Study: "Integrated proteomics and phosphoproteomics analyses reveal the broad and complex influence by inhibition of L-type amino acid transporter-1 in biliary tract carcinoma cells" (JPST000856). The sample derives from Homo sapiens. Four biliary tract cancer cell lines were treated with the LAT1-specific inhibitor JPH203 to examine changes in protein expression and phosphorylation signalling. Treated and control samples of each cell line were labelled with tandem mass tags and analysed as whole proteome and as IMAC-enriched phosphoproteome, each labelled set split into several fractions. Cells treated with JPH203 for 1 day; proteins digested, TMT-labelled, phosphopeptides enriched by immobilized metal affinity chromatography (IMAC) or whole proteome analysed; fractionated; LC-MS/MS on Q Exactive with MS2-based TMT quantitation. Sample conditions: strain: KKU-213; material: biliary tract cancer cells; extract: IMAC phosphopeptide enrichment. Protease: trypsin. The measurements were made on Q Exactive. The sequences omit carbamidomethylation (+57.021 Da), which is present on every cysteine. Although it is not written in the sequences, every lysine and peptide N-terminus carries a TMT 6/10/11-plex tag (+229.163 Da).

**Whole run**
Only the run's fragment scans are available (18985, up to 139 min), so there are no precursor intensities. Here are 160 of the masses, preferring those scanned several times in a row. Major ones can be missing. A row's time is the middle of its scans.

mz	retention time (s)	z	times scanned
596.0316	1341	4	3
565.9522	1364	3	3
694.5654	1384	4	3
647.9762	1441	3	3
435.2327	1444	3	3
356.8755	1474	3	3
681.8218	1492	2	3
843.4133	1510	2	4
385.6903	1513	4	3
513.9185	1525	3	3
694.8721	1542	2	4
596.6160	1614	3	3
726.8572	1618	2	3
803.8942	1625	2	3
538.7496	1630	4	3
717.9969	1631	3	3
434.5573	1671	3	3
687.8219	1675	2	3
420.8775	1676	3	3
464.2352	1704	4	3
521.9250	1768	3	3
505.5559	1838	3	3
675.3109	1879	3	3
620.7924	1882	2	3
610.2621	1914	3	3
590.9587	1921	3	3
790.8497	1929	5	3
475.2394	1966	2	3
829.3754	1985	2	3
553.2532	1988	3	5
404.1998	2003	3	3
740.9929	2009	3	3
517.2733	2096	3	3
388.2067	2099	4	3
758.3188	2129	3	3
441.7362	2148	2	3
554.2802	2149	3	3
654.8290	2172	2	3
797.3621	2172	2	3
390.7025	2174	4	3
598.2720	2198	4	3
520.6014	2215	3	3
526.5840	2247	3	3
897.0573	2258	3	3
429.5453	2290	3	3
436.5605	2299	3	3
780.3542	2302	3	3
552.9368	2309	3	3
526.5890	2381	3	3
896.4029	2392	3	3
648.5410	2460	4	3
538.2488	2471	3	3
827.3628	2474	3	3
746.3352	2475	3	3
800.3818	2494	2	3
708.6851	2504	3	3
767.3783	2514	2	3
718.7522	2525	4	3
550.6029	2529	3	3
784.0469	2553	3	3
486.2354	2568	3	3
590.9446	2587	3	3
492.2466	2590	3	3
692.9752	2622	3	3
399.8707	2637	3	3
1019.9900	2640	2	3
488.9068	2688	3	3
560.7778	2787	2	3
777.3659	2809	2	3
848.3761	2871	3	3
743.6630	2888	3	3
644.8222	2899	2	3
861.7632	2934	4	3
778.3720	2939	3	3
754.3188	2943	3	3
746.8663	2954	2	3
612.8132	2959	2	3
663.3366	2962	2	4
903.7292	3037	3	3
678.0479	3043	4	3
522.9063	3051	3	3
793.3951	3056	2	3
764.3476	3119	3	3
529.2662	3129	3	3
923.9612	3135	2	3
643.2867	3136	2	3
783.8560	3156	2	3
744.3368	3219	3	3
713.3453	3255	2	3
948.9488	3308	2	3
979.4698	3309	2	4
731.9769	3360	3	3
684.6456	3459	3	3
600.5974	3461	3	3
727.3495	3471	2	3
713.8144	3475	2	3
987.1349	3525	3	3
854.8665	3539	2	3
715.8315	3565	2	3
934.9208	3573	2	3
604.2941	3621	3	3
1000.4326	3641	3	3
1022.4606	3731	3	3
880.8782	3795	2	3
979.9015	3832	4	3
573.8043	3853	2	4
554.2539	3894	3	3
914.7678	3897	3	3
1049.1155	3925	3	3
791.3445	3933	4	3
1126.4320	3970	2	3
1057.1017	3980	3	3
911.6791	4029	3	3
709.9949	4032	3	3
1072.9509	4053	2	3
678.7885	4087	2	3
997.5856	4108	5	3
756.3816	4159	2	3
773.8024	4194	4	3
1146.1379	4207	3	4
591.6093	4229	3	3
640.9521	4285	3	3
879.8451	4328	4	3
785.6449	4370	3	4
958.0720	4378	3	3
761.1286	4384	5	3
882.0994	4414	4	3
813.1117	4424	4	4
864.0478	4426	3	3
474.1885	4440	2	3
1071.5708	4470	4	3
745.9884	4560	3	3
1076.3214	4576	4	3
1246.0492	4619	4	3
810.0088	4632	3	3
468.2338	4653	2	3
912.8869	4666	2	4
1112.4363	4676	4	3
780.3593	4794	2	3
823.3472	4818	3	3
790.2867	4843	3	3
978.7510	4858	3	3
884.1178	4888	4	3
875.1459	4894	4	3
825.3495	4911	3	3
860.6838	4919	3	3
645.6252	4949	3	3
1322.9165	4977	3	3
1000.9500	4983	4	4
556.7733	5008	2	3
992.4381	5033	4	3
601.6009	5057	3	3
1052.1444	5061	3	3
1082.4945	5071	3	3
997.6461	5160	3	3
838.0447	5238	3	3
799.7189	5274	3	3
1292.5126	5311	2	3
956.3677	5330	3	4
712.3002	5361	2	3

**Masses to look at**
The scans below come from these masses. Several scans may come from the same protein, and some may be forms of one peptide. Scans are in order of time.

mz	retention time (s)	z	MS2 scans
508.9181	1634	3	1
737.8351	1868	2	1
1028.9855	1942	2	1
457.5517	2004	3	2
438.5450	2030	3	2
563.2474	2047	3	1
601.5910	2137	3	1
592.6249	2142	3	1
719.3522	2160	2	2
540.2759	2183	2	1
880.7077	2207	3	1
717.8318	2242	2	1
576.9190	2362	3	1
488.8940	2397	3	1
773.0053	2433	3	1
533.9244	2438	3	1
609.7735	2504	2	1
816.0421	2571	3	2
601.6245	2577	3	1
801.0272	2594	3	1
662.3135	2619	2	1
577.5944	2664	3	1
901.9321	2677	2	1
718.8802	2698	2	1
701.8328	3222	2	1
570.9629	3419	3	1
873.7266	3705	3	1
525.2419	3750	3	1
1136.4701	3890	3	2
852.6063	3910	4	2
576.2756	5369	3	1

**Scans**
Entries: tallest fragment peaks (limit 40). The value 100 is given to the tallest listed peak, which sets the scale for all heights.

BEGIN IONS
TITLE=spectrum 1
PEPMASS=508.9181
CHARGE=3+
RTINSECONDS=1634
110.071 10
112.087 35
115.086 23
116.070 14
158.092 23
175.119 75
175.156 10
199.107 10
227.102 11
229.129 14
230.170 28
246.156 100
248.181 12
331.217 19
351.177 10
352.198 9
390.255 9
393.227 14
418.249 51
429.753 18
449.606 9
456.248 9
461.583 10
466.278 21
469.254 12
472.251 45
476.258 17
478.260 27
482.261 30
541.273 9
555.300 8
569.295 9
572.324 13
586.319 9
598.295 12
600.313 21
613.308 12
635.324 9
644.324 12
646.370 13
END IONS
Peak labels: 175.119 is y1; 246.156 is y2; 472.251 is y4; 331.217 is b1; 418.249 is b2; 572.324 is b4; 393.227 is b6²⁺; 158.092 is y1-NH3; 229.129 is y2-NH3; 541.273 is y5-H3PO4; 478.260 is b8-H3PO4²⁺; 390.255 is a2; 476.258 is precursor-H3PO4³⁺; 199.107 is PE-CO internal; 227.102 is PE internal; 469.254 is PGGRT internal; 112.087 is Imm-R-NH3; 230.170 is whole tag
Peptide call: TSPGGRTS(ph)PEAR
Probability: 95%
Other contenders: none close
From: Protein bicaudal D homolog 2 (BICD2, Q8TD16)

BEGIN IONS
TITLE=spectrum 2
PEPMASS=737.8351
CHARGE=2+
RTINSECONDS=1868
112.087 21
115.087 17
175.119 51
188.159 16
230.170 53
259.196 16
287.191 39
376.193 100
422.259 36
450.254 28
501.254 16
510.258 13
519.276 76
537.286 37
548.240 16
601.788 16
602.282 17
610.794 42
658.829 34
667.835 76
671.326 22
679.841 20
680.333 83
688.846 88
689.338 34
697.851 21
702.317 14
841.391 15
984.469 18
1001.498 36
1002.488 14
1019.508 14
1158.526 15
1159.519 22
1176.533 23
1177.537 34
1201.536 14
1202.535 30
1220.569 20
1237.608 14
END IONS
Peak labels: 175.119 is y1; 376.193 is y3; 548.240 is y5; 287.191 is b1; 450.254 is b2; 841.391 is y8-NH3; 519.276 is b3-H3PO4; 1001.498 is b8-H3PO4; 501.254 is b8-H3PO4²⁺; 601.788 is b10-H3PO4²⁺; 259.196 is a1; 422.259 is a2; 688.846 is precursor-H3PO4²⁺; 112.087 is Imm-R-NH3; 230.170 is whole tag
Peptide call: GYS(ph)PGRGDSNR
Probability: 99%
Other contenders: none close
From: BCLAF1 and THRAP3 family member 3 (BCLAF3, A2AJT9)

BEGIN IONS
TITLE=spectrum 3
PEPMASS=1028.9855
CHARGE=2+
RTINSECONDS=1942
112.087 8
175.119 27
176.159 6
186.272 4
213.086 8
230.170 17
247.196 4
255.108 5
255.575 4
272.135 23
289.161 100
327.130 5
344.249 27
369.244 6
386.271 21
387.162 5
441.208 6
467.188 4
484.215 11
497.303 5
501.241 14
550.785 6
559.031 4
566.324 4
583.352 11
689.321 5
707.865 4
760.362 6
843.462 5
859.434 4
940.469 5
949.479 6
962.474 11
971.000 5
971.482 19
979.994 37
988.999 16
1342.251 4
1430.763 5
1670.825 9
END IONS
Peak labels: 175.119 is y1; 289.161 is y2; 501.241 is y4; 689.321 is y6; 760.362 is y7; 859.434 is y8; 386.271 is b1; 272.135 is y2-NH3; 387.162 is y3-NH3; 484.215 is y4-NH3; 497.303 is b2-NH3; 583.352 is b3-H3PO4; 550.785 is b9-H3PO4²⁺; 1670.825 is b15-H3PO4; 979.994 is precursor-H3PO4²⁺; 213.086 is PD internal; 327.130 is PDN internal; 112.087 is Imm-R-NH3; 230.170 is whole tag
Peptide call: RQS(ph)SGSATNVASTPDNR
Probability: 50%
Other contenders: RQSSGS(ph)ATNVASTPDNR (confidence 20%); RQSS(ph)GSATNVASTPDNR (confidence 15%); RQSSGSAT(ph)NVASTPDNR (confidence 15%)
Too few site-determining ions to place the modification firmly.
From: CLIP-associating protein 1 (CLASP1, Q7Z460)

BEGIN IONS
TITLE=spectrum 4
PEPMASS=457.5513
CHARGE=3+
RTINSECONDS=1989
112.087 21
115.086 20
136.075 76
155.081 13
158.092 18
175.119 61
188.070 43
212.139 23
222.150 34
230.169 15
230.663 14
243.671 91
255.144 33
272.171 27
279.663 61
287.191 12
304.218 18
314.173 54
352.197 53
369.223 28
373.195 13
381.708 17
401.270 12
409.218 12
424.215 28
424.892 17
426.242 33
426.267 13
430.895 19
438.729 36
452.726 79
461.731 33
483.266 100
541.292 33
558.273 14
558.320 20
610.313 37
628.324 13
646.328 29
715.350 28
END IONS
Peak labels: 175.119 is y1; 272.171 is y2; 369.223 is y3; 426.242 is y4; 483.266 is y5; 646.328 is y6; 287.191 is b1; 222.150 is b2²⁺; 558.320 is b3; 279.663 is b3²⁺; 158.092 is y1-NH3; 255.144 is y2-NH3; 352.197 is y3-NH3; 409.218 is y4-NH3; 715.350 is y7-H3PO4; 426.267 is b2-NH3; 541.292 is b3-NH3; 314.173 is b4-H3PO4²⁺; 424.215 is b6-H3PO4²⁺; 452.726 is b7-H3PO4²⁺; 424.892 is precursor-H3PO4³⁺; 155.081 is GP internal; 112.087 is Imm-R-NH3; 136.075 is Imm-Y; 230.169 is whole tag
Peptide call: GRDS(ph)YGGPPR
Probability: 99%
Other contenders: none close
From: RNA-binding motif protein, X chromosome (RBMX, P38159) (or a close relative)

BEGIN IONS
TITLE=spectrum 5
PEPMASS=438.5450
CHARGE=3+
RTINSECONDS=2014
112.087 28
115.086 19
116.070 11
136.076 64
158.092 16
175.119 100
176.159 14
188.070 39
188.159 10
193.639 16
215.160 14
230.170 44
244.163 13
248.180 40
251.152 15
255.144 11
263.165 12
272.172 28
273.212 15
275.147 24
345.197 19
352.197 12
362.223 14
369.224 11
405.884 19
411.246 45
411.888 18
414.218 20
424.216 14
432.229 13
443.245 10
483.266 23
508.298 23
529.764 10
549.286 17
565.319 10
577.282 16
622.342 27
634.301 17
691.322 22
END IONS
Peak labels: 175.119 is y1; 263.165 is y4²⁺; 345.197 is b1; 158.092 is y1-NH3; 411.246 is y3-NH3; 508.298 is y4-NH3; 565.319 is y5-NH3; 622.342 is y6-NH3; 414.218 is b2-H3PO4; 577.282 is b3-H3PO4; 634.301 is b4-H3PO4; 691.322 is b5-H3PO4; 405.884 is precursor-H3PO4³⁺; 112.087 is Imm-R-NH3; 136.076 is Imm-Y; 230.170 is whole tag
Peptide call: DS(ph)YGGPPRR
Probability: 98%
Other contenders: none close
From: RNA-binding motif protein, X chromosome (RBMX, P38159) (or a close relative)

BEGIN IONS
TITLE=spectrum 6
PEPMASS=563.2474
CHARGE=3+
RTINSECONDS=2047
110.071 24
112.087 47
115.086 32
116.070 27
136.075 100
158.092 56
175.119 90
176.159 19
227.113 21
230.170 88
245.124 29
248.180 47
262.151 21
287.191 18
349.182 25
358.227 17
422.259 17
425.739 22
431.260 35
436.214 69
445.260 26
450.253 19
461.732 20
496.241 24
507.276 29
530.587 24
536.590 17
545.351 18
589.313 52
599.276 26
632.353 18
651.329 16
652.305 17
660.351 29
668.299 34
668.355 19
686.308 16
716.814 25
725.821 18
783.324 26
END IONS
Peak labels: 175.119 is y1; 262.151 is y2; 349.182 is y3; 436.214 is y4; 599.276 is y5; 287.191 is b1; 450.253 is b2; 507.276 is b3; 651.329 is b5; 461.732 is b7²⁺; 158.092 is y1-NH3; 245.124 is y2-NH3; 668.299 is y6-H3PO4; 783.324 is y7-H3PO4; 496.241 is b8-H3PO4²⁺; 422.259 is a2; 530.587 is precursor-H3PO4³⁺; 112.087 is Imm-R-NH3; 136.075 is Imm-Y; 230.170 is whole tag
Peptide call: GYGGSRDS(ph)YSSSR
Probability: 98%
Other contenders: none close
From: RNA-binding motif protein, X chromosome (RBMX, P38159) (or a close relative)

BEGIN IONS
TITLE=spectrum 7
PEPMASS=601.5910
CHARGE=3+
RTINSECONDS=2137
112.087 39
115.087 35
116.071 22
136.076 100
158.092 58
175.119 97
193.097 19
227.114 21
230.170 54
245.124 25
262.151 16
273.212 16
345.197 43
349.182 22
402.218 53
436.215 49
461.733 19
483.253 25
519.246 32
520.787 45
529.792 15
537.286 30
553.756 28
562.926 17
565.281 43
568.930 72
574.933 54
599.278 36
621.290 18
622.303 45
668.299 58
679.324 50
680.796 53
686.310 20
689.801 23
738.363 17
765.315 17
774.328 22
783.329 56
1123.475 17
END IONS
Compared with scan 6, this peptide measures about 115.03 Da heavier. Shared peaks include that scan's y1, y2, y3, y4 and y5. Shifted by that mass, divided by the ion's charge: scan 6's b1 to 402.218 (b2 here), b2 to 565.281 (b3 here), b3 to 622.303 (b4 here), b7²⁺ to 519.246 (b8²⁺ here).
Peak labels: 175.119 is y1; 262.151 is y2; 349.182 is y3; 436.215 is y4; 599.278 is y5; 345.197 is b1; 402.218 is b2; 565.281 is b3; 622.303 is b4; 679.324 is b5; 461.733 is b7²⁺; 519.246 is b8²⁺; 158.092 is y1-NH3; 245.124 is y2-NH3; 668.299 is y6-H3PO4; 783.329 is y7-H3PO4; 680.796 is y13-H3PO4²⁺; 553.756 is b9-H3PO4²⁺; 537.286 is a3; 568.930 is precursor-H3PO4³⁺; 112.087 is Imm-R-NH3; 136.076 is Imm-Y; 230.170 is whole tag
Peptide call: DGYGGSRDS(ph)YSSSR
Probability: 99%
Other contenders: none close
From: RNA-binding motif protein, X chromosome (RBMX, P38159) (or a close relative)

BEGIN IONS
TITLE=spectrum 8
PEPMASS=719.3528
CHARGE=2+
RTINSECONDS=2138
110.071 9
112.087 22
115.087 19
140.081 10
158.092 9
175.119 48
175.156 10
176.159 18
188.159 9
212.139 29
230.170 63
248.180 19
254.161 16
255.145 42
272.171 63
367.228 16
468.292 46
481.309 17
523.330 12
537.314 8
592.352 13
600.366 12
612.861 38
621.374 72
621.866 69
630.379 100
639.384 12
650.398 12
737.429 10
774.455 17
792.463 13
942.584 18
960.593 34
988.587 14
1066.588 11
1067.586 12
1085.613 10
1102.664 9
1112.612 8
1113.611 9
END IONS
Peak labels: 175.119 is y1; 272.171 is y2; 468.292 is y4; 367.228 is b1; 523.330 is b2; 158.092 is y1-NH3; 254.161 is y2-H2O; 255.145 is y2-NH3; 537.314 is y5-H3PO4; 650.398 is y6-H3PO4; 592.352 is b3-H3PO4; 110.071 is Imm-H; 112.087 is Imm-R-NH3; 230.170 is whole tag
Peptide call: HRS(ph)LS(ph)PVPR
Probability: 99%
Other contenders: none close
From: BCLAF1 and THRAP3 family member 3 (BCLAF3, A2AJT9)

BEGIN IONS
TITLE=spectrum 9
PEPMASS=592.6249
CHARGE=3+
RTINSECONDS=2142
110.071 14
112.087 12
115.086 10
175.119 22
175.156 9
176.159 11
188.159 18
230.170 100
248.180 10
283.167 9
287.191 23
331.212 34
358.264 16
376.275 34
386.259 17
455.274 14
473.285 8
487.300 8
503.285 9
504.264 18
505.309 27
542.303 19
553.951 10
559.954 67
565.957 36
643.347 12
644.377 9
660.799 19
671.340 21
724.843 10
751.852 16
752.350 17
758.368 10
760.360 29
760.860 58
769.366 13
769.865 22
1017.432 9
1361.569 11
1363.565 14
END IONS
Peak labels: 376.275 is y1; 331.212 is y3²⁺; 504.264 is y7²⁺; 287.191 is b1; 386.259 is b2; 358.264 is a2; 112.087 is Imm-R-NH3; 230.170 is whole tag
Peptide call: GVSS(ph)ESSGDREK
Probability: 60%
Other contenders: GVS(ph)SESSGDREK (confidence 25%); GVSSES(ph)SGDREK (confidence 10%)
Too few site-determining ions to place the modification firmly.
From: Splicing factor 3B subunit 2 (SF3B2, Q13435)

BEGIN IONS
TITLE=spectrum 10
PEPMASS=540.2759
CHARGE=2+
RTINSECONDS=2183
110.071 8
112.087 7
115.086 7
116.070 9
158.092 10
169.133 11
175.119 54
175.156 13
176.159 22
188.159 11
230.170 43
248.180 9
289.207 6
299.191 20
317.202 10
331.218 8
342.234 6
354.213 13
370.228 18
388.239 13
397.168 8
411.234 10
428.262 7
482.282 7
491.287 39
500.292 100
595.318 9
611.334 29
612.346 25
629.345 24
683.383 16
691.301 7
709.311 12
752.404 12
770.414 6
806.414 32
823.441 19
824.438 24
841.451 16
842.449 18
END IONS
Peak labels: 175.119 is y1; 428.262 is y4; 612.346 is y6; 683.383 is y7; 397.168 is b1; 709.311 is b5; 158.092 is y1-NH3; 354.213 is y3-NH3; 411.234 is y4-NH3; 595.318 is y6-NH3; 370.228 is b2-H3PO4; 611.334 is b5-H3PO4; 691.301 is b5-H2O; 491.287 is precursor-H3PO4²⁺; 112.087 is Imm-R-NH3; 230.170 is whole tag
Peptide call: S(ph)APSGPVR
Probability: 99%
Other contenders: none close
From: RNA-binding motif protein, X chromosome (RBMX, P38159)

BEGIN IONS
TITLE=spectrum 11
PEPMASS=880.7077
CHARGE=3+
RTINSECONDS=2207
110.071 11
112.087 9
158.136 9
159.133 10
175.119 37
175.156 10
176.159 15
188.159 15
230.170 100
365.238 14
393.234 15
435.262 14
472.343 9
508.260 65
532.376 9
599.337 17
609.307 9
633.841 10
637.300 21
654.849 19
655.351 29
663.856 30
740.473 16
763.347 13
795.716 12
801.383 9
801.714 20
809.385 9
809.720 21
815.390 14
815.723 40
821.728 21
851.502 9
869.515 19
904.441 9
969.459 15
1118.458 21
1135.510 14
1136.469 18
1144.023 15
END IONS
Peak labels: 175.119 is y1; 532.376 is y2; 740.473 is y4; 869.515 is y5; 435.262 is y5²⁺; 599.337 is y8²⁺; 663.856 is y9²⁺; 393.234 is b1; 508.260 is b2; 637.300 is b3; 851.502 is y5-H2O; 654.849 is y9-H2O²⁺; 763.347 is b5-H3PO4; 365.238 is a1; 609.307 is a3; 110.071 is Imm-H; 112.087 is Imm-R-NH3; 230.170 is whole tag; 655.351 is y9-H2O²⁺ M+1
Peptide call: YDEGS(ph)GGS(ph)GDEGRDEAHKR
Probability: 99%
Other contenders: none close
From: ATP-dependent DNA helicase Q5 (RECQL5, O94762)

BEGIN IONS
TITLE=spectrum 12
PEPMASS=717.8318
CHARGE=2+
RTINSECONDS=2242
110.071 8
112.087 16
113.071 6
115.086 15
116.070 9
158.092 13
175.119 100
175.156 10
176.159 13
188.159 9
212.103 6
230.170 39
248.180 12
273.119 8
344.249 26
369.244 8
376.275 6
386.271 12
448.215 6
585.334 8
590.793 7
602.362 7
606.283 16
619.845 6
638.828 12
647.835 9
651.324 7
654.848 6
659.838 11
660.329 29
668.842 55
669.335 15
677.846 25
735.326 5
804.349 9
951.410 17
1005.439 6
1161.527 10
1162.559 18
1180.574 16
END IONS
Peak labels: 175.119 is y1; 448.215 is y4; 606.283 is y6; 735.326 is y7; 386.271 is b1; 158.092 is y1-NH3; 273.119 is y2-NH3; 804.349 is y8-H3PO4; 951.410 is y9-H3PO4; 602.362 is b3-H3PO4; 1162.559 is b9-H3PO4; 668.842 is precursor-H3PO4²⁺; 112.087 is Imm-R-NH3; 230.170 is whole tag
Peptide call: RFS(ph)EGTSADR
Probability: 99%
Other contenders: none close
From: 26S proteasome regulatory subunit 10B (PSMC6, P62333)

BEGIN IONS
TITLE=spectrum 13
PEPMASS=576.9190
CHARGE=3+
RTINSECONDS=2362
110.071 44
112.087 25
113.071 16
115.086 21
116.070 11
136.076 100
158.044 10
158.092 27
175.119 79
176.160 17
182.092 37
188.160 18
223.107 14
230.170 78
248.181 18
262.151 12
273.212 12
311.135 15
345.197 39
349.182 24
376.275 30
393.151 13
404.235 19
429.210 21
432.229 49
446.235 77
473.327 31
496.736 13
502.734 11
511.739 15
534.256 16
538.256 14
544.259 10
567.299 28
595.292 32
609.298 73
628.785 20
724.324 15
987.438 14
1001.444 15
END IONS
Peak labels: 175.119 is y1; 262.151 is y2; 349.182 is y3; 446.235 is y4; 609.298 is y5; 724.324 is y6; 345.197 is b1; 432.229 is b2; 595.292 is b3; 158.092 is y1-NH3; 429.210 is y4-NH3; 511.739 is b7-H3PO4²⁺; 404.235 is a2; 567.299 is a3; 544.259 is precursor-H3PO4³⁺; 112.087 is Imm-R-NH3; 136.076 is Imm-Y; 230.170 is whole tag
Peptide call: DSYSS(ph)RDYPSSR
Probability: 50%
Other contenders: DSYS(ph)SRDYPSSR (confidence 45%)
Too few site-determining ions to place the modification firmly.
From: RNA-binding motif protein, X chromosome (RBMX, P38159) (or a close relative)

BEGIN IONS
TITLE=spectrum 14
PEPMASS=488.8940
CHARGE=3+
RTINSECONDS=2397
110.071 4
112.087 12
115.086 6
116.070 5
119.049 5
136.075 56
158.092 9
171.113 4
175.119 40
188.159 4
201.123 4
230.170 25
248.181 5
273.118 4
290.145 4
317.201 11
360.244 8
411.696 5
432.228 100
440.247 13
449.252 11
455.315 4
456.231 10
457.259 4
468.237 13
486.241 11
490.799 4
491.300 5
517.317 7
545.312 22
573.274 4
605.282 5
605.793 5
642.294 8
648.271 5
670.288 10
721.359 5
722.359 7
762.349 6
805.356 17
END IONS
Peak labels: 175.119 is y1; 290.145 is y2; 317.201 is b1; 432.228 is b2; 545.312 is b3; 158.092 is y1-NH3; 273.118 is y2-NH3; 486.241 is y4-NH3; 573.274 is y5-NH3; 411.696 is y7-H3PO4²⁺; 468.237 is y8-H3PO4²⁺; 517.317 is a3; 456.231 is precursor-H3PO4³⁺; 112.087 is Imm-R-NH3; 136.075 is Imm-Y; 230.170 is whole tag
Peptide call: SDLYS(ph)SGRDR
Probability: 90%
Other contenders: SDLYSS(ph)GRDR (confidence 10%)
Too few site-determining ions to place the modification firmly.
From: RNA-binding motif protein, X chromosome (RBMX, P38159)

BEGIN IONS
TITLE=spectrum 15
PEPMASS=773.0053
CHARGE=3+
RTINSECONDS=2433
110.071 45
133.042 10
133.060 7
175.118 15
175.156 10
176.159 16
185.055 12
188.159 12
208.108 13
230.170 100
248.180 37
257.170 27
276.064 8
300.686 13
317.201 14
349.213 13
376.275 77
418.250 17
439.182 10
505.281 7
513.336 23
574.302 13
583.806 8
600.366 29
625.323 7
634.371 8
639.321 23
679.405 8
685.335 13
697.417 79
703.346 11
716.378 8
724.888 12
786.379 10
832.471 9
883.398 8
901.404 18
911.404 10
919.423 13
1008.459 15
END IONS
Peak labels: 376.275 is y1; 513.336 is y2; 257.170 is y2²⁺; 600.366 is y3; 300.686 is y3²⁺; 697.417 is y4; 349.213 is y4²⁺; 317.201 is b1; 418.250 is b2; 505.281 is b3; 679.405 is y4-H2O; 574.302 is b4-H3PO4; 703.346 is b5-H3PO4; 919.423 is b7-H3PO4; 276.064 is DC internal; 110.071 is Imm-H; 133.042 is Imm-C(cam); 230.170 is whole tag
Peptide call: STSS(ph)ETDCN(deam)DNVPSHK
Probability: 40%
Other contenders: STSS(ph)ETDCNDNVPSHK as its M+1 isotope (confidence 20%); STSS(ph)ETDCNDN(deam)VPSHK (confidence 20%); STSSET(ph)DCNDNVPSHK as its M+1 isotope (confidence 5%)
From: Isoform 2 of GRB2-associated-binding protein 1 (GAB1, Q13480-2) (or a close relative)

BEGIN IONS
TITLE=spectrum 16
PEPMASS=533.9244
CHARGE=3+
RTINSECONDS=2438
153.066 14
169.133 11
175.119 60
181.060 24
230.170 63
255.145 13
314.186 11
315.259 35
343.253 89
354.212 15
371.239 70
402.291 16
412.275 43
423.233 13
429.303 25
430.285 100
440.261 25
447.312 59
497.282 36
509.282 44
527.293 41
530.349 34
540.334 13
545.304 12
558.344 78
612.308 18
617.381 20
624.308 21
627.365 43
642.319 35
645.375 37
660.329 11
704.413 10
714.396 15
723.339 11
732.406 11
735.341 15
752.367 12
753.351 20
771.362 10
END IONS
Peak labels: 175.119 is y1; 371.239 is y3; 343.253 is b1; 430.285 is b2; 558.344 is b3; 645.375 is b4; 732.406 is b5; 354.212 is y3-NH3; 440.261 is y4-H3PO4; 527.293 is y5-H3PO4; 642.319 is y6-H3PO4; 412.275 is b2-H2O; 540.334 is b3-H2O; 627.365 is b4-H2O; 714.396 is b5-H2O; 315.259 is a1; 402.291 is a2; 530.349 is a3; 617.381 is a4; 704.413 is a5; 230.170 is whole tag
Peptide call: LSQSSQDSS(ph)PVR
Probability: 85%
Other contenders: LSQSSQDS(ph)SPVR (confidence 5%)
Too few site-determining ions to place the modification firmly.
From: Histone acetyltransferase KAT7 (KAT7, O95251)

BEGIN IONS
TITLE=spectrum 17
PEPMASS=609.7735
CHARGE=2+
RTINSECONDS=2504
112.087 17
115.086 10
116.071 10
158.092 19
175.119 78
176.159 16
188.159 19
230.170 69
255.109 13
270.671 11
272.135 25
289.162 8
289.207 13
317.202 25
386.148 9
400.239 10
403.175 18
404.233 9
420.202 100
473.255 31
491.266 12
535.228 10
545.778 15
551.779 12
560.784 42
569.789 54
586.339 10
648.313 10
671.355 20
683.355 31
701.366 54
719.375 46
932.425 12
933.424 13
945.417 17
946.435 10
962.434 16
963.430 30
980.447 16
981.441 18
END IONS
Peak labels: 175.119 is y1; 289.162 is y2; 420.202 is y3; 535.228 is y4; 648.313 is y5; 317.202 is b1; 404.233 is b2; 158.092 is y1-NH3; 272.135 is y2-NH3; 403.175 is y3-NH3; 473.255 is b3-H3PO4; 586.339 is b4-H3PO4; 701.366 is b5-H3PO4; 289.207 is a1; 560.784 is precursor-H3PO4²⁺; 112.087 is Imm-R-NH3; 230.170 is whole tag
Peptide call: SSS(ph)LDMNR
Probability: 98%
Other contenders: none close
From: RalBP1-associated Eps domain-containing protein 1 (REPS1, Q96D71)

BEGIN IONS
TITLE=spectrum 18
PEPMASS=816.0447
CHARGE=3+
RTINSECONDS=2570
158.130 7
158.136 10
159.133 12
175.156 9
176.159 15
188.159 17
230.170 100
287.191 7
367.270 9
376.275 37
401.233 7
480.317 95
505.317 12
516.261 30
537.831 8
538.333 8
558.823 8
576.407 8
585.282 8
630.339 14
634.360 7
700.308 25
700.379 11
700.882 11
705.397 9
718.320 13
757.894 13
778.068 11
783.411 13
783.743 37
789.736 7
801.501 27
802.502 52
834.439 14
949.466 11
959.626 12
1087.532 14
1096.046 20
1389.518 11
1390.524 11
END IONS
Peak labels: 376.275 is y1; 367.270 is y2²⁺; 959.626 is y4; 480.317 is y4²⁺; 537.831 is y5²⁺; 287.191 is b1; 401.233 is b2; 516.261 is b3; 718.320 is b5; 585.282 is b4-H2O; 700.308 is b5-H2O; 1389.518 is b12-H3PO4; 230.170 is whole tag; 538.333 is y5²⁺ M+1; 1390.524 is b12-H3PO4 M+1
Peptide call: GNDSDGEGES(ph)DDPEKK
Probability: 80%
Other contenders: GNDS(ph)DGEGESDDPEKK (confidence 15%)
Too few site-determining ions to place the modification firmly.
From: Vacuolar protein sorting-associated protein 4B (VPS4B, O75351)

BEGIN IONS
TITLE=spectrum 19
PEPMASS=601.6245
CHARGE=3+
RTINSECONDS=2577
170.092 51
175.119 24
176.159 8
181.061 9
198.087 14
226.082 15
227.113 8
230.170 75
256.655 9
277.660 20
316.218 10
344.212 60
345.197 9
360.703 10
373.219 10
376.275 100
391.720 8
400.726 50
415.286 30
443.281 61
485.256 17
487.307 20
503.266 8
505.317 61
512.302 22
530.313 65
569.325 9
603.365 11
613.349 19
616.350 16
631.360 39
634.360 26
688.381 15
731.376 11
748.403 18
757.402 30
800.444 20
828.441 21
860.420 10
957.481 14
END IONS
Peak labels: 376.275 is y1; 505.317 is y2; 634.360 is y3; 748.403 is y4; 344.212 is b1; 443.281 is b2; 530.313 is b3; 631.360 is b4; 688.381 is b5; 487.307 is y2-H2O; 616.350 is y3-H2O; 731.376 is y4-NH3; 860.420 is y5-NH3; 512.302 is b3-H2O; 613.349 is b4-H2O; 757.402 is b6-H3PO4; 828.441 is b7-H3PO4; 957.481 is b8-H3PO4; 316.218 is a1; 415.286 is a2; 603.365 is a4; 230.170 is whole tag
Peptide call: NVSTGS(ph)AENEEK
Probability: 99%
Other contenders: none close
From: C-Jun-amino-terminal kinase-interacting protein 4 (SPAG9, O60271)

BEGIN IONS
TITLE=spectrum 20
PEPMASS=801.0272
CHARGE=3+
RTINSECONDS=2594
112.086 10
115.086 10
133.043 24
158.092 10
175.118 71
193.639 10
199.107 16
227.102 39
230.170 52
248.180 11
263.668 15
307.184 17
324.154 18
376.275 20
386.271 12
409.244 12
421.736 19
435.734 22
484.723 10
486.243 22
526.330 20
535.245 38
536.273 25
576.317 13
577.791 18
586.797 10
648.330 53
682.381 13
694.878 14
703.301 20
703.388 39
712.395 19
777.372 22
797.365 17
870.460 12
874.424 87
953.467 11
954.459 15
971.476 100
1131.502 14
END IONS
Peak labels: 175.118 is y1; 535.245 is y5; 648.330 is y6; 777.372 is y7; 874.424 is y8; 971.476 is y9; 486.243 is y9²⁺; 1131.502 is y10; 386.271 is b1; 193.639 is b1²⁺; 484.723 is b7²⁺; 158.092 is y1-NH3; 953.467 is y9-H2O; 954.459 is y9-NH3; 526.330 is b3-H3PO4; 263.668 is b3-H3PO4²⁺; 307.184 is b4-H3PO4²⁺; 870.460 is b7-H3PO4; 435.734 is b7-H3PO4²⁺; 536.273 is b9-H3PO4²⁺; 586.797 is b10-H3PO4²⁺; 199.107 is PE-CO internal; 227.102 is PE internal; 324.154 is PPE internal; 112.086 is Imm-R-NH3; 133.043 is Imm-C(cam); 230.170 is whole tag
Peptide call: RAS(ph)SAGESNTCPPEIGTSDR
Probability: 95%
Other contenders: none close
From: Pleckstrin homology domain-containing family G member 1 (PLEKHG1, Q9ULL1)

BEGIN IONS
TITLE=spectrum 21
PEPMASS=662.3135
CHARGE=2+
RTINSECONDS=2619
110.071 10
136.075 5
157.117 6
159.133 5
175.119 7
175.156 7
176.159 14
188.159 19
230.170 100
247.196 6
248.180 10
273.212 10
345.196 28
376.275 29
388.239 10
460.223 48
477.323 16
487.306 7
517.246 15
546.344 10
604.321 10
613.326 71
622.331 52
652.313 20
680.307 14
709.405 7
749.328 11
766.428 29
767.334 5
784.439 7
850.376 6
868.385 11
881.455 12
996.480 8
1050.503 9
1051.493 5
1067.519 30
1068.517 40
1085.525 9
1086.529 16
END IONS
Peak labels: 376.275 is y1; 477.323 is y2; 345.196 is b1; 460.223 is b2; 517.246 is b3; 680.307 is b4; 546.344 is y3-H3PO4; 709.405 is y4-H3PO4; 766.428 is y5-H3PO4; 881.455 is y6-H3PO4; 749.328 is b5-H3PO4; 850.376 is b6-H3PO4; 652.313 is a4; 613.326 is precursor-H3PO4²⁺; 136.075 is Imm-Y; 230.170 is whole tag
Peptide call: DDGYS(ph)TK
Probability: 95%
Other contenders: none close
From: RNA-binding motif protein, X chromosome (RBMX, P38159) (or a close relative)

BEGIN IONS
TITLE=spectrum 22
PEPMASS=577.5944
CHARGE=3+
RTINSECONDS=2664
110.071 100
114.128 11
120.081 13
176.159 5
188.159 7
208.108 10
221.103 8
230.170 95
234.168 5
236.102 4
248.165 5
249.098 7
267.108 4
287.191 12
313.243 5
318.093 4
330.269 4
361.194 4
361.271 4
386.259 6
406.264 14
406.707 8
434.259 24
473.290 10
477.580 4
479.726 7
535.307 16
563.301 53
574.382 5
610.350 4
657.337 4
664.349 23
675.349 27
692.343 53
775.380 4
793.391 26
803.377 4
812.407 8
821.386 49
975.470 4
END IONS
Peak labels: 287.191 is b1; 434.259 is b2; 563.301 is b3; 692.343 is b4; 821.386 is b5; 479.726 is b6²⁺; 318.093 is y3-H3PO4; 675.349 is y4-H3PO4; 812.407 is y5-H3PO4; 406.707 is y5-H3PO4²⁺; 803.377 is b5-H2O; 406.264 is a2; 535.307 is a3; 664.349 is a4; 793.391 is a5; 249.098 is EH-H2O internal; 267.108 is EH internal; 473.290 is KD internal; 610.350 is HKD internal; 110.071 is Imm-H; 120.081 is Imm-F; 230.170 is whole tag
Peptide call: GFEEEHKDS(ph)D
Probability: 99%
Other contenders: none close
From: Splicing factor 3B subunit 2 (SF3B2, Q13435)

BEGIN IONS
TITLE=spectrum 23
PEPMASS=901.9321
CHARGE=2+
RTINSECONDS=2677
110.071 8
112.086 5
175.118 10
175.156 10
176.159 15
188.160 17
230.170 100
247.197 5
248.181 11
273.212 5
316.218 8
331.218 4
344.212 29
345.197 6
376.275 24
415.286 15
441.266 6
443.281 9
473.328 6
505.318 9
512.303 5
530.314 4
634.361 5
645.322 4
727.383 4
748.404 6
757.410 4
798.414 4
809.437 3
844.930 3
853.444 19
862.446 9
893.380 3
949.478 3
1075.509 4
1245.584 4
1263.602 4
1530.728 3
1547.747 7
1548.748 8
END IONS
Same neutral mass as scan 19, in a different charge state, but 2 min later. A modification may sit on another residue here, which would move the fragments between the two sites. Recurring here: scan 19's b1, b2, b3, y1, y2, y3 and y4.
Peak labels: 376.275 is y1; 505.318 is y2; 634.361 is y3; 748.404 is y4; 344.212 is b1; 443.281 is b2; 530.314 is b3; 1075.509 is y8-NH3; 512.303 is b3-H2O; 757.410 is b6-H3PO4; 316.218 is a1; 415.286 is a2; 230.170 is whole tag
Peptide call: NVST(ph)GSAENEEK
Probability: 55%
Other contenders: NVSTGS(ph)AENEEK (confidence 30%); NVS(ph)TGSAENEEK (confidence 10%)
Too few site-determining ions to place the modification firmly.
From: C-Jun-amino-terminal kinase-interacting protein 4 (SPAG9, O60271)

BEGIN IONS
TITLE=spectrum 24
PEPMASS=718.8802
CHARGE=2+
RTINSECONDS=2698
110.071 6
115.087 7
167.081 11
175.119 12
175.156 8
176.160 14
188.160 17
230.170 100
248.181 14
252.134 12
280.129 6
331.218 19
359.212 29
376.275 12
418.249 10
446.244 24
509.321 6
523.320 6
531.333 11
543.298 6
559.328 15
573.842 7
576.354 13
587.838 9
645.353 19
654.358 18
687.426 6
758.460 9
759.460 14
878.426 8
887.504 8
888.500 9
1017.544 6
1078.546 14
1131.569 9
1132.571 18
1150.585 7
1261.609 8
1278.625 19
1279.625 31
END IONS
Peak labels: 175.119 is y1; 331.218 is b1; 418.249 is b2; 531.333 is b3; 758.460 is b5; 230.170 is whole tag; 759.460 is b5 M+1
Peptide call: TSLLNT(ph)QPPR as its M+1 isotope
Probability: 75%
Other contenders: something else (confidence 25%)
From: CLIP-associating protein 1 (CLASP1, Q7Z460), if the peptide is right

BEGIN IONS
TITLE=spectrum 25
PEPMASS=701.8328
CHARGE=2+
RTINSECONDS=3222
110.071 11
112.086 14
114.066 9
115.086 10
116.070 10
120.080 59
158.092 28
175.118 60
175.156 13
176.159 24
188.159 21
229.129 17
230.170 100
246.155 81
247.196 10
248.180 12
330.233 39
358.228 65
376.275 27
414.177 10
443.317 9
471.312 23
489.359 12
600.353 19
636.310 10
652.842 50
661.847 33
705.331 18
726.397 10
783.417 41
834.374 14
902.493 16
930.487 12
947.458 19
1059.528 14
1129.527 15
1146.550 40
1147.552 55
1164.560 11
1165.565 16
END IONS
Peak labels: 175.118 is y1; 246.155 is y2; 636.310 is y6; 358.228 is b1; 471.312 is b2; 600.353 is b3; 158.092 is y1-NH3; 229.129 is y2-NH3; 705.331 is y7-H3PO4; 834.374 is y8-H3PO4; 947.458 is y9-H3PO4; 726.397 is b5-H3PO4; 783.417 is b6-H3PO4; 930.487 is b7-H3PO4; 1059.528 is b8-H3PO4; 330.233 is a1; 443.317 is a2; 652.842 is precursor-H3PO4²⁺; 112.086 is Imm-R-NH3; 120.080 is Imm-F; 230.170 is whole tag
Peptide call: QLES(ph)GGFEAR
Probability: 99%
Other contenders: none close
From: Exocyst complex component 8 (EXOC8, Q8IYI6)

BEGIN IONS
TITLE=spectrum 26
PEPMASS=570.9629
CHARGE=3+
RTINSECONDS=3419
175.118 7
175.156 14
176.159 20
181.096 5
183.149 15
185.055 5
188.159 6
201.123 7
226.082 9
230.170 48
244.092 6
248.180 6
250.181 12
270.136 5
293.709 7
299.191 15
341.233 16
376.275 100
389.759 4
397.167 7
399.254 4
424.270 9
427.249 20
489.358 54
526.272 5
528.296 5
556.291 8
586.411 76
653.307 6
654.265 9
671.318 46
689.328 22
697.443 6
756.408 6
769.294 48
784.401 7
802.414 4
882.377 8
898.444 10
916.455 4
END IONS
Peak labels: 376.275 is y1; 489.358 is y2; 586.411 is y3; 293.709 is y3²⁺; 397.167 is b1; 654.265 is b3; 769.294 is b4; 882.377 is b5; 697.443 is y4-H2O; 427.249 is b2-H3PO4; 556.291 is b3-H3PO4; 671.318 is b4-H3PO4; 784.401 is b5-H3PO4; 898.444 is b6-H3PO4; 226.082 is NE-H2O internal; 244.092 is NE internal; 230.170 is whole tag
Peptide call: S(ph)QEDLNEPIK
Probability: 99%
Other contenders: none close
From: CLIP-associating protein 1 (CLASP1, Q7Z460)

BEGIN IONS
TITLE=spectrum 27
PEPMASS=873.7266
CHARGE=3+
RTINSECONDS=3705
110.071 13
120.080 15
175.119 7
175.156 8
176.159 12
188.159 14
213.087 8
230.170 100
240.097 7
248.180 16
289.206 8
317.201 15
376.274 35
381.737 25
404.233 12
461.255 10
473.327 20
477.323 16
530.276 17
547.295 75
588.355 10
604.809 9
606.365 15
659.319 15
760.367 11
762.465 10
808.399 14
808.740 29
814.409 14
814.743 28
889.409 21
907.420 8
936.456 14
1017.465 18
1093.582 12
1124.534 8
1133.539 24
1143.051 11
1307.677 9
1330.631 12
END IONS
Peak labels: 376.274 is y1; 477.323 is y2; 606.365 is y3; 762.465 is y4; 381.737 is y4²⁺; 317.201 is b1; 404.233 is b2; 461.255 is b3; 588.355 is y3-H2O; 1093.582 is y7-H3PO4; 547.295 is y7-H3PO4²⁺; 604.809 is y8-H3PO4²⁺; 1307.677 is y9-H3PO4; 530.276 is b4-H3PO4; 659.319 is b5-H3PO4; 760.367 is b6-H3PO4; 889.409 is b7-H3PO4; 1017.465 is b8-H3PO4; 1330.631 is b11-H3PO4; 289.206 is a1; 120.080 is Imm-F; 230.170 is whole tag
Peptide call: SSGS(ph)ETEQVVDFS(ph)DRETK
Probability: 80%
Other contenders: SSGSET(ph)EQVVDFS(ph)DRETK (confidence 20%)
Too few site-determining ions to place the modification firmly.
From: Histone acetyltransferase KAT7 (KAT7, O95251)

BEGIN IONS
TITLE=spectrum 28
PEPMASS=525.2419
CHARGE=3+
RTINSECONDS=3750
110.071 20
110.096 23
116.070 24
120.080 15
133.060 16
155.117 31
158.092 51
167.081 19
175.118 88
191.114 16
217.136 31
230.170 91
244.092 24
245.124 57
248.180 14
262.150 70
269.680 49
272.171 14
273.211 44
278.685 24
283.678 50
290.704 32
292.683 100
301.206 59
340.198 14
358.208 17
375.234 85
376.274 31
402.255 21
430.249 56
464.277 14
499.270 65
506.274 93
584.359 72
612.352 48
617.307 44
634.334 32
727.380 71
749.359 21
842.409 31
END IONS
Peak labels: 175.118 is y1; 262.150 is y2; 375.234 is y3; 506.274 is y4; 634.334 is y5; 749.359 is y6; 301.206 is b1; 430.249 is b2; 158.092 is y1-NH3; 245.124 is y2-NH3; 358.208 is y3-NH3; 617.307 is y5-NH3; 499.270 is b3-H3PO4; 612.352 is b4-H3PO4; 727.380 is b5-H3PO4; 842.409 is b6-H3PO4; 273.211 is a1; 402.255 is a2; 244.092 is DQ internal; 230.170 is whole tag
Peptide call: AES(ph)LDDQMLSR
Probability: 99%
Other contenders: none close
From: FYVE, RhoGEF and PH domain-containing protein 6 (FGD6, Q6ZV73)

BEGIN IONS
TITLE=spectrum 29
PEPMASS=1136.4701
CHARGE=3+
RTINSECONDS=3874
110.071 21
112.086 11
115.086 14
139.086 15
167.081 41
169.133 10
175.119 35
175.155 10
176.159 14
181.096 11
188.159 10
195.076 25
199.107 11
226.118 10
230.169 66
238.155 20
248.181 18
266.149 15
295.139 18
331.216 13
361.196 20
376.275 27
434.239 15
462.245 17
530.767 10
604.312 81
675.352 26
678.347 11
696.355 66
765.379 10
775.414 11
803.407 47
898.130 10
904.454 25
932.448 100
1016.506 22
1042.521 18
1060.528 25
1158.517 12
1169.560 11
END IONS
Peak labels: 175.119 is y1; 361.196 is y2; 462.245 is y3; 696.355 is y5; 1158.517 is y9; 331.216 is b1; 604.312 is b4; 675.352 is b5; 803.407 is b6; 932.448 is b7; 678.347 is y5-H2O; 765.379 is y6-H3PO4; 1060.528 is y9-H3PO4; 530.767 is y9-H3PO4²⁺; 1169.560 is b10-H3PO4; 775.414 is a6; 904.454 is a7; 181.096 is PT-H2O internal; 199.107 is PT internal; 226.118 is PQ internal; 110.071 is Imm-H; 112.086 is Imm-R-NH3; 230.169 is whole tag
Peptide call: TSADAQEPAS(ph)PVVS(ph)PQQS(ph)PPTS(ph)PHTWR
Probability: 90%
Other contenders: none close
From: RalBP1-associated Eps domain-containing protein 1 (REPS1, Q96D71)

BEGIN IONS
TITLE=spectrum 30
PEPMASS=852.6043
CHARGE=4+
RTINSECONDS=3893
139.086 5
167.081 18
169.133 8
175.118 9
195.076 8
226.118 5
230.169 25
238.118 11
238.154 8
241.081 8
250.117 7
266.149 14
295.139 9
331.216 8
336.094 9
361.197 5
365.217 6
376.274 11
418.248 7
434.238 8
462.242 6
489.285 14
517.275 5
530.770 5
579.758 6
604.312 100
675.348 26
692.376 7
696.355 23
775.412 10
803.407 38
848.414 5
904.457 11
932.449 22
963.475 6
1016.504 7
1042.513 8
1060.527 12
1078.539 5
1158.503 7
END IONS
Same neutral mass as scan 29, in a different charge state and at about the same time. Recurring here: scan 29's b5, b6, b7, y1, y2, y3, y5 and y9.
Peak labels: 175.118 is y1; 361.197 is y2; 462.242 is y3; 696.355 is y5; 1158.503 is y9; 579.758 is y9²⁺; 331.216 is b1; 418.248 is b2; 489.285 is b3; 604.312 is b4; 675.348 is b5; 803.407 is b6; 932.449 is b7; 963.475 is y8-H3PO4; 1060.527 is y9-H3PO4; 530.770 is y9-H3PO4²⁺; 775.412 is a6; 904.457 is a7; 226.118 is PQ internal; 336.094 is PAS(ph) internal; 230.169 is whole tag
Peptide call: TSADAQEPAS(ph)PVVS(ph)PQQS(ph)PPTS(ph)PHTWR
Probability: 85%
Other contenders: TSADAQEPAS(ph)PVVS(ph)PQQS(ph)PPT(ph)SPHTWR (confidence 10%)
Too few site-determining ions to place the modification firmly.
From: RalBP1-associated Eps domain-containing protein 1 (REPS1, Q96D71)

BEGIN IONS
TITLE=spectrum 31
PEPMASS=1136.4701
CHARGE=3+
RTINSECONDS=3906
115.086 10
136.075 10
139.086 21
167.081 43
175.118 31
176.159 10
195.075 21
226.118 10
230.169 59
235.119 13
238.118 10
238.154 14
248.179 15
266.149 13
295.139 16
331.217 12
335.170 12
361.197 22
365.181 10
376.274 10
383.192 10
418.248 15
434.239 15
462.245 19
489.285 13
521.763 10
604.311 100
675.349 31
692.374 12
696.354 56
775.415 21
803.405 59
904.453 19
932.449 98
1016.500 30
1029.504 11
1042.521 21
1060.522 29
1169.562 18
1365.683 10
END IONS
The same precursor as scan 29. Shared peaks include that scan's b4, b5, b6, b7, y1, y2, y3 and y5.
Peak labels: 175.118 is y1; 361.197 is y2; 462.245 is y3; 696.354 is y5; 331.217 is b1; 418.248 is b2; 489.285 is b3; 604.311 is b4; 675.349 is b5; 803.405 is b6; 932.449 is b7; 1029.504 is b8; 383.192 is y6-H3PO4²⁺; 1060.522 is y9-H3PO4; 1169.562 is b10-H3PO4; 1365.683 is b12-H3PO4; 775.415 is a6; 904.453 is a7; 226.118 is PQ internal; 235.119 is PH internal; 230.169 is whole tag
Peptide call: TSADAQEPAS(ph)PVVS(ph)PQQS(ph)PPTS(ph)PHTWR
Probability: 95%
Other contenders: none close
From: RalBP1-associated Eps domain-containing protein 1 (REPS1, Q96D71)

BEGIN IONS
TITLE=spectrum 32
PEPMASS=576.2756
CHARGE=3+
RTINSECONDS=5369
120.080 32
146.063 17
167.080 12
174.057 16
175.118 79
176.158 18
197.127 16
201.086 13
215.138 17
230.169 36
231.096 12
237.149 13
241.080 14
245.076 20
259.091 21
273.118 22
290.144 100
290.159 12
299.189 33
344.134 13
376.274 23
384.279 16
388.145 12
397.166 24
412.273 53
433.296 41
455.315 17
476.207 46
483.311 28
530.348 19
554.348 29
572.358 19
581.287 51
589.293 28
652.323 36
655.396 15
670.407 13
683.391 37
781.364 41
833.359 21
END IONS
Peak labels: 175.118 is y1; 290.144 is y2; 476.207 is y4; 589.293 is y5; 833.359 is y7; 397.166 is b1; 581.287 is b3; 652.323 is b4; 781.364 is b5; 273.118 is y2-NH3; 388.145 is y3-NH3; 412.273 is b2-H3PO4; 483.311 is b3-H3PO4; 554.348 is b4-H3PO4; 683.391 is b5-H3PO4; 201.086 is AE internal; 245.076 is DE internal; 230.169 is whole tag
Peptide call: S(ph)IAAELDELADDR
Probability: 99%
Other contenders: none close
From: Syntaxin-16 (STX16, O14662)

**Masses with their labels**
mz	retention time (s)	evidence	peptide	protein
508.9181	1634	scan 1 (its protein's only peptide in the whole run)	TSPGGRTS(ph)PEAR	BICD2 (rests on one peptide)
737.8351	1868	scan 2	GYS(ph)PGRGDSNR	BCLAF3
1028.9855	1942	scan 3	RQS(ph)SGSATNVASTPDNR (site uncertain)	CLASP1
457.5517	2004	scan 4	GRDS(ph)YGGPPR	RBMX (or a close relative)
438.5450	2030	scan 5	DS(ph)YGGPPRR	RBMX (or a close relative)
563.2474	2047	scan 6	GYGGSRDS(ph)YSSSR	RBMX (or a close relative)
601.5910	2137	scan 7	DGYGGSRDS(ph)YSSSR	RBMX (or a close relative)
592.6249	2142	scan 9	GVSS(ph)ESSGDREK (site uncertain)	SF3B2
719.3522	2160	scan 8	HRS(ph)LS(ph)PVPR	BCLAF3
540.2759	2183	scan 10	S(ph)APSGPVR	RBMX
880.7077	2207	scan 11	YDEGS(ph)GGS(ph)GDEGRDEAHKR	RECQL5
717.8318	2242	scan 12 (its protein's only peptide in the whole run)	RFS(ph)EGTSADR	PSMC6 (rests on one peptide)
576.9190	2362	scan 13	DSYSS(ph)RDYPSSR (site uncertain)	RBMX (or a close relative)
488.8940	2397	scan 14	SDLYS(ph)SGRDR (site uncertain)	RBMX
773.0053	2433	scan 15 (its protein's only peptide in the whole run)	STSS(ph)ETDCN(deam)DNVPSHK (modification uncertain)	GAB1 (or a close relative) (rests on one peptide)
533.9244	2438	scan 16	LSQSSQDSS(ph)PVR (site uncertain)	KAT7
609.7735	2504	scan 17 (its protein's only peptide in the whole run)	SSS(ph)LDMNR	REPS1 (rests on one peptide)
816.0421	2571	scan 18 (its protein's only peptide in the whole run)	GNDSDGEGES(ph)DDPEKK (site uncertain)	VPS4B (rests on one peptide)
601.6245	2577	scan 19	NVSTGS(ph)AENEEK	SPAG9
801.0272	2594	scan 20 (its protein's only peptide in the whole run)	RAS(ph)SAGESNTCPPEIGTSDR	PLEKHG1 (rests on one peptide)
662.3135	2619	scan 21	DDGYS(ph)TK	RBMX (or a close relative)
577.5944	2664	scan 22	GFEEEHKDS(ph)D	SF3B2
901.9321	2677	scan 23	NVST(ph)GSAENEEK (site uncertain)	SPAG9
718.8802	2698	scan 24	TSLLNT(ph)QPPR as its M+1 isotope (uncertain)	CLASP1, if the peptide is right
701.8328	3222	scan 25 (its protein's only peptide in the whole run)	QLES(ph)GGFEAR	EXOC8 (rests on one peptide)
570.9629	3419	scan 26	S(ph)QEDLNEPIK	CLASP1
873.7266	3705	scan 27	SSGS(ph)ETEQVVDFS(ph)DRETK (site uncertain)	KAT7
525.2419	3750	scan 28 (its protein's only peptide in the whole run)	AES(ph)LDDQMLSR	FGD6 (rests on one peptide)
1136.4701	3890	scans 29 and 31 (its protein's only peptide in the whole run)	TSADAQEPAS(ph)PVVS(ph)PQQS(ph)PPTS(ph)PHTWR	REPS1 (rests on one peptide)
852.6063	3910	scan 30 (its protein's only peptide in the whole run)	TSADAQEPAS(ph)PVVS(ph)PQQS(ph)PPTS(ph)PHTWR (site uncertain)	REPS1 (rests on one peptide)
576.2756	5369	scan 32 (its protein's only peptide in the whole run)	S(ph)IAAELDELADDR	STX16 (rests on one peptide)

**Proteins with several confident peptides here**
- Scans 2 and 8: 2 peptides of BCLAF1 and THRAP3 family member 3 (BCLAF3, A2AJT9). These scans cover residues 13-21 and 98-108 of its 711 residues.
- Scans 3 and 26: 2 peptides of CLIP-associating protein 1 (CLASP1, Q7Z460). These scans cover residues 644-660 and 1196-1205 of its 1538 residues. Scan 24 may belong here too.
- Scans 4, 5, 6, 7, 10, 13, 14 and 21: 8 peptides of RNA-binding motif protein, X chromosome (RBMX, P38159). These scans cover residues 165-172, 186-196, 211-229 and 318-341 of its 391 residues. 6 of the peptides could also come from a close relative.
- Scans 9 and 22: 2 peptides of Splicing factor 3B subunit 2 (SF3B2, Q13435). These scans cover residues 341-352 and 423-432 of its 895 residues.
- Scans 16 and 27: 2 peptides of Histone acetyltransferase KAT7 (KAT7, O95251). These scans cover residues 49-60 and 99-116 of its 611 residues.
- Scans 17, 29, 30 and 31: 2 peptides of RalBP1-associated Eps domain-containing protein 1 (REPS1, Q96D71). These scans cover residues 153-179 and 560-567 of its 796 residues.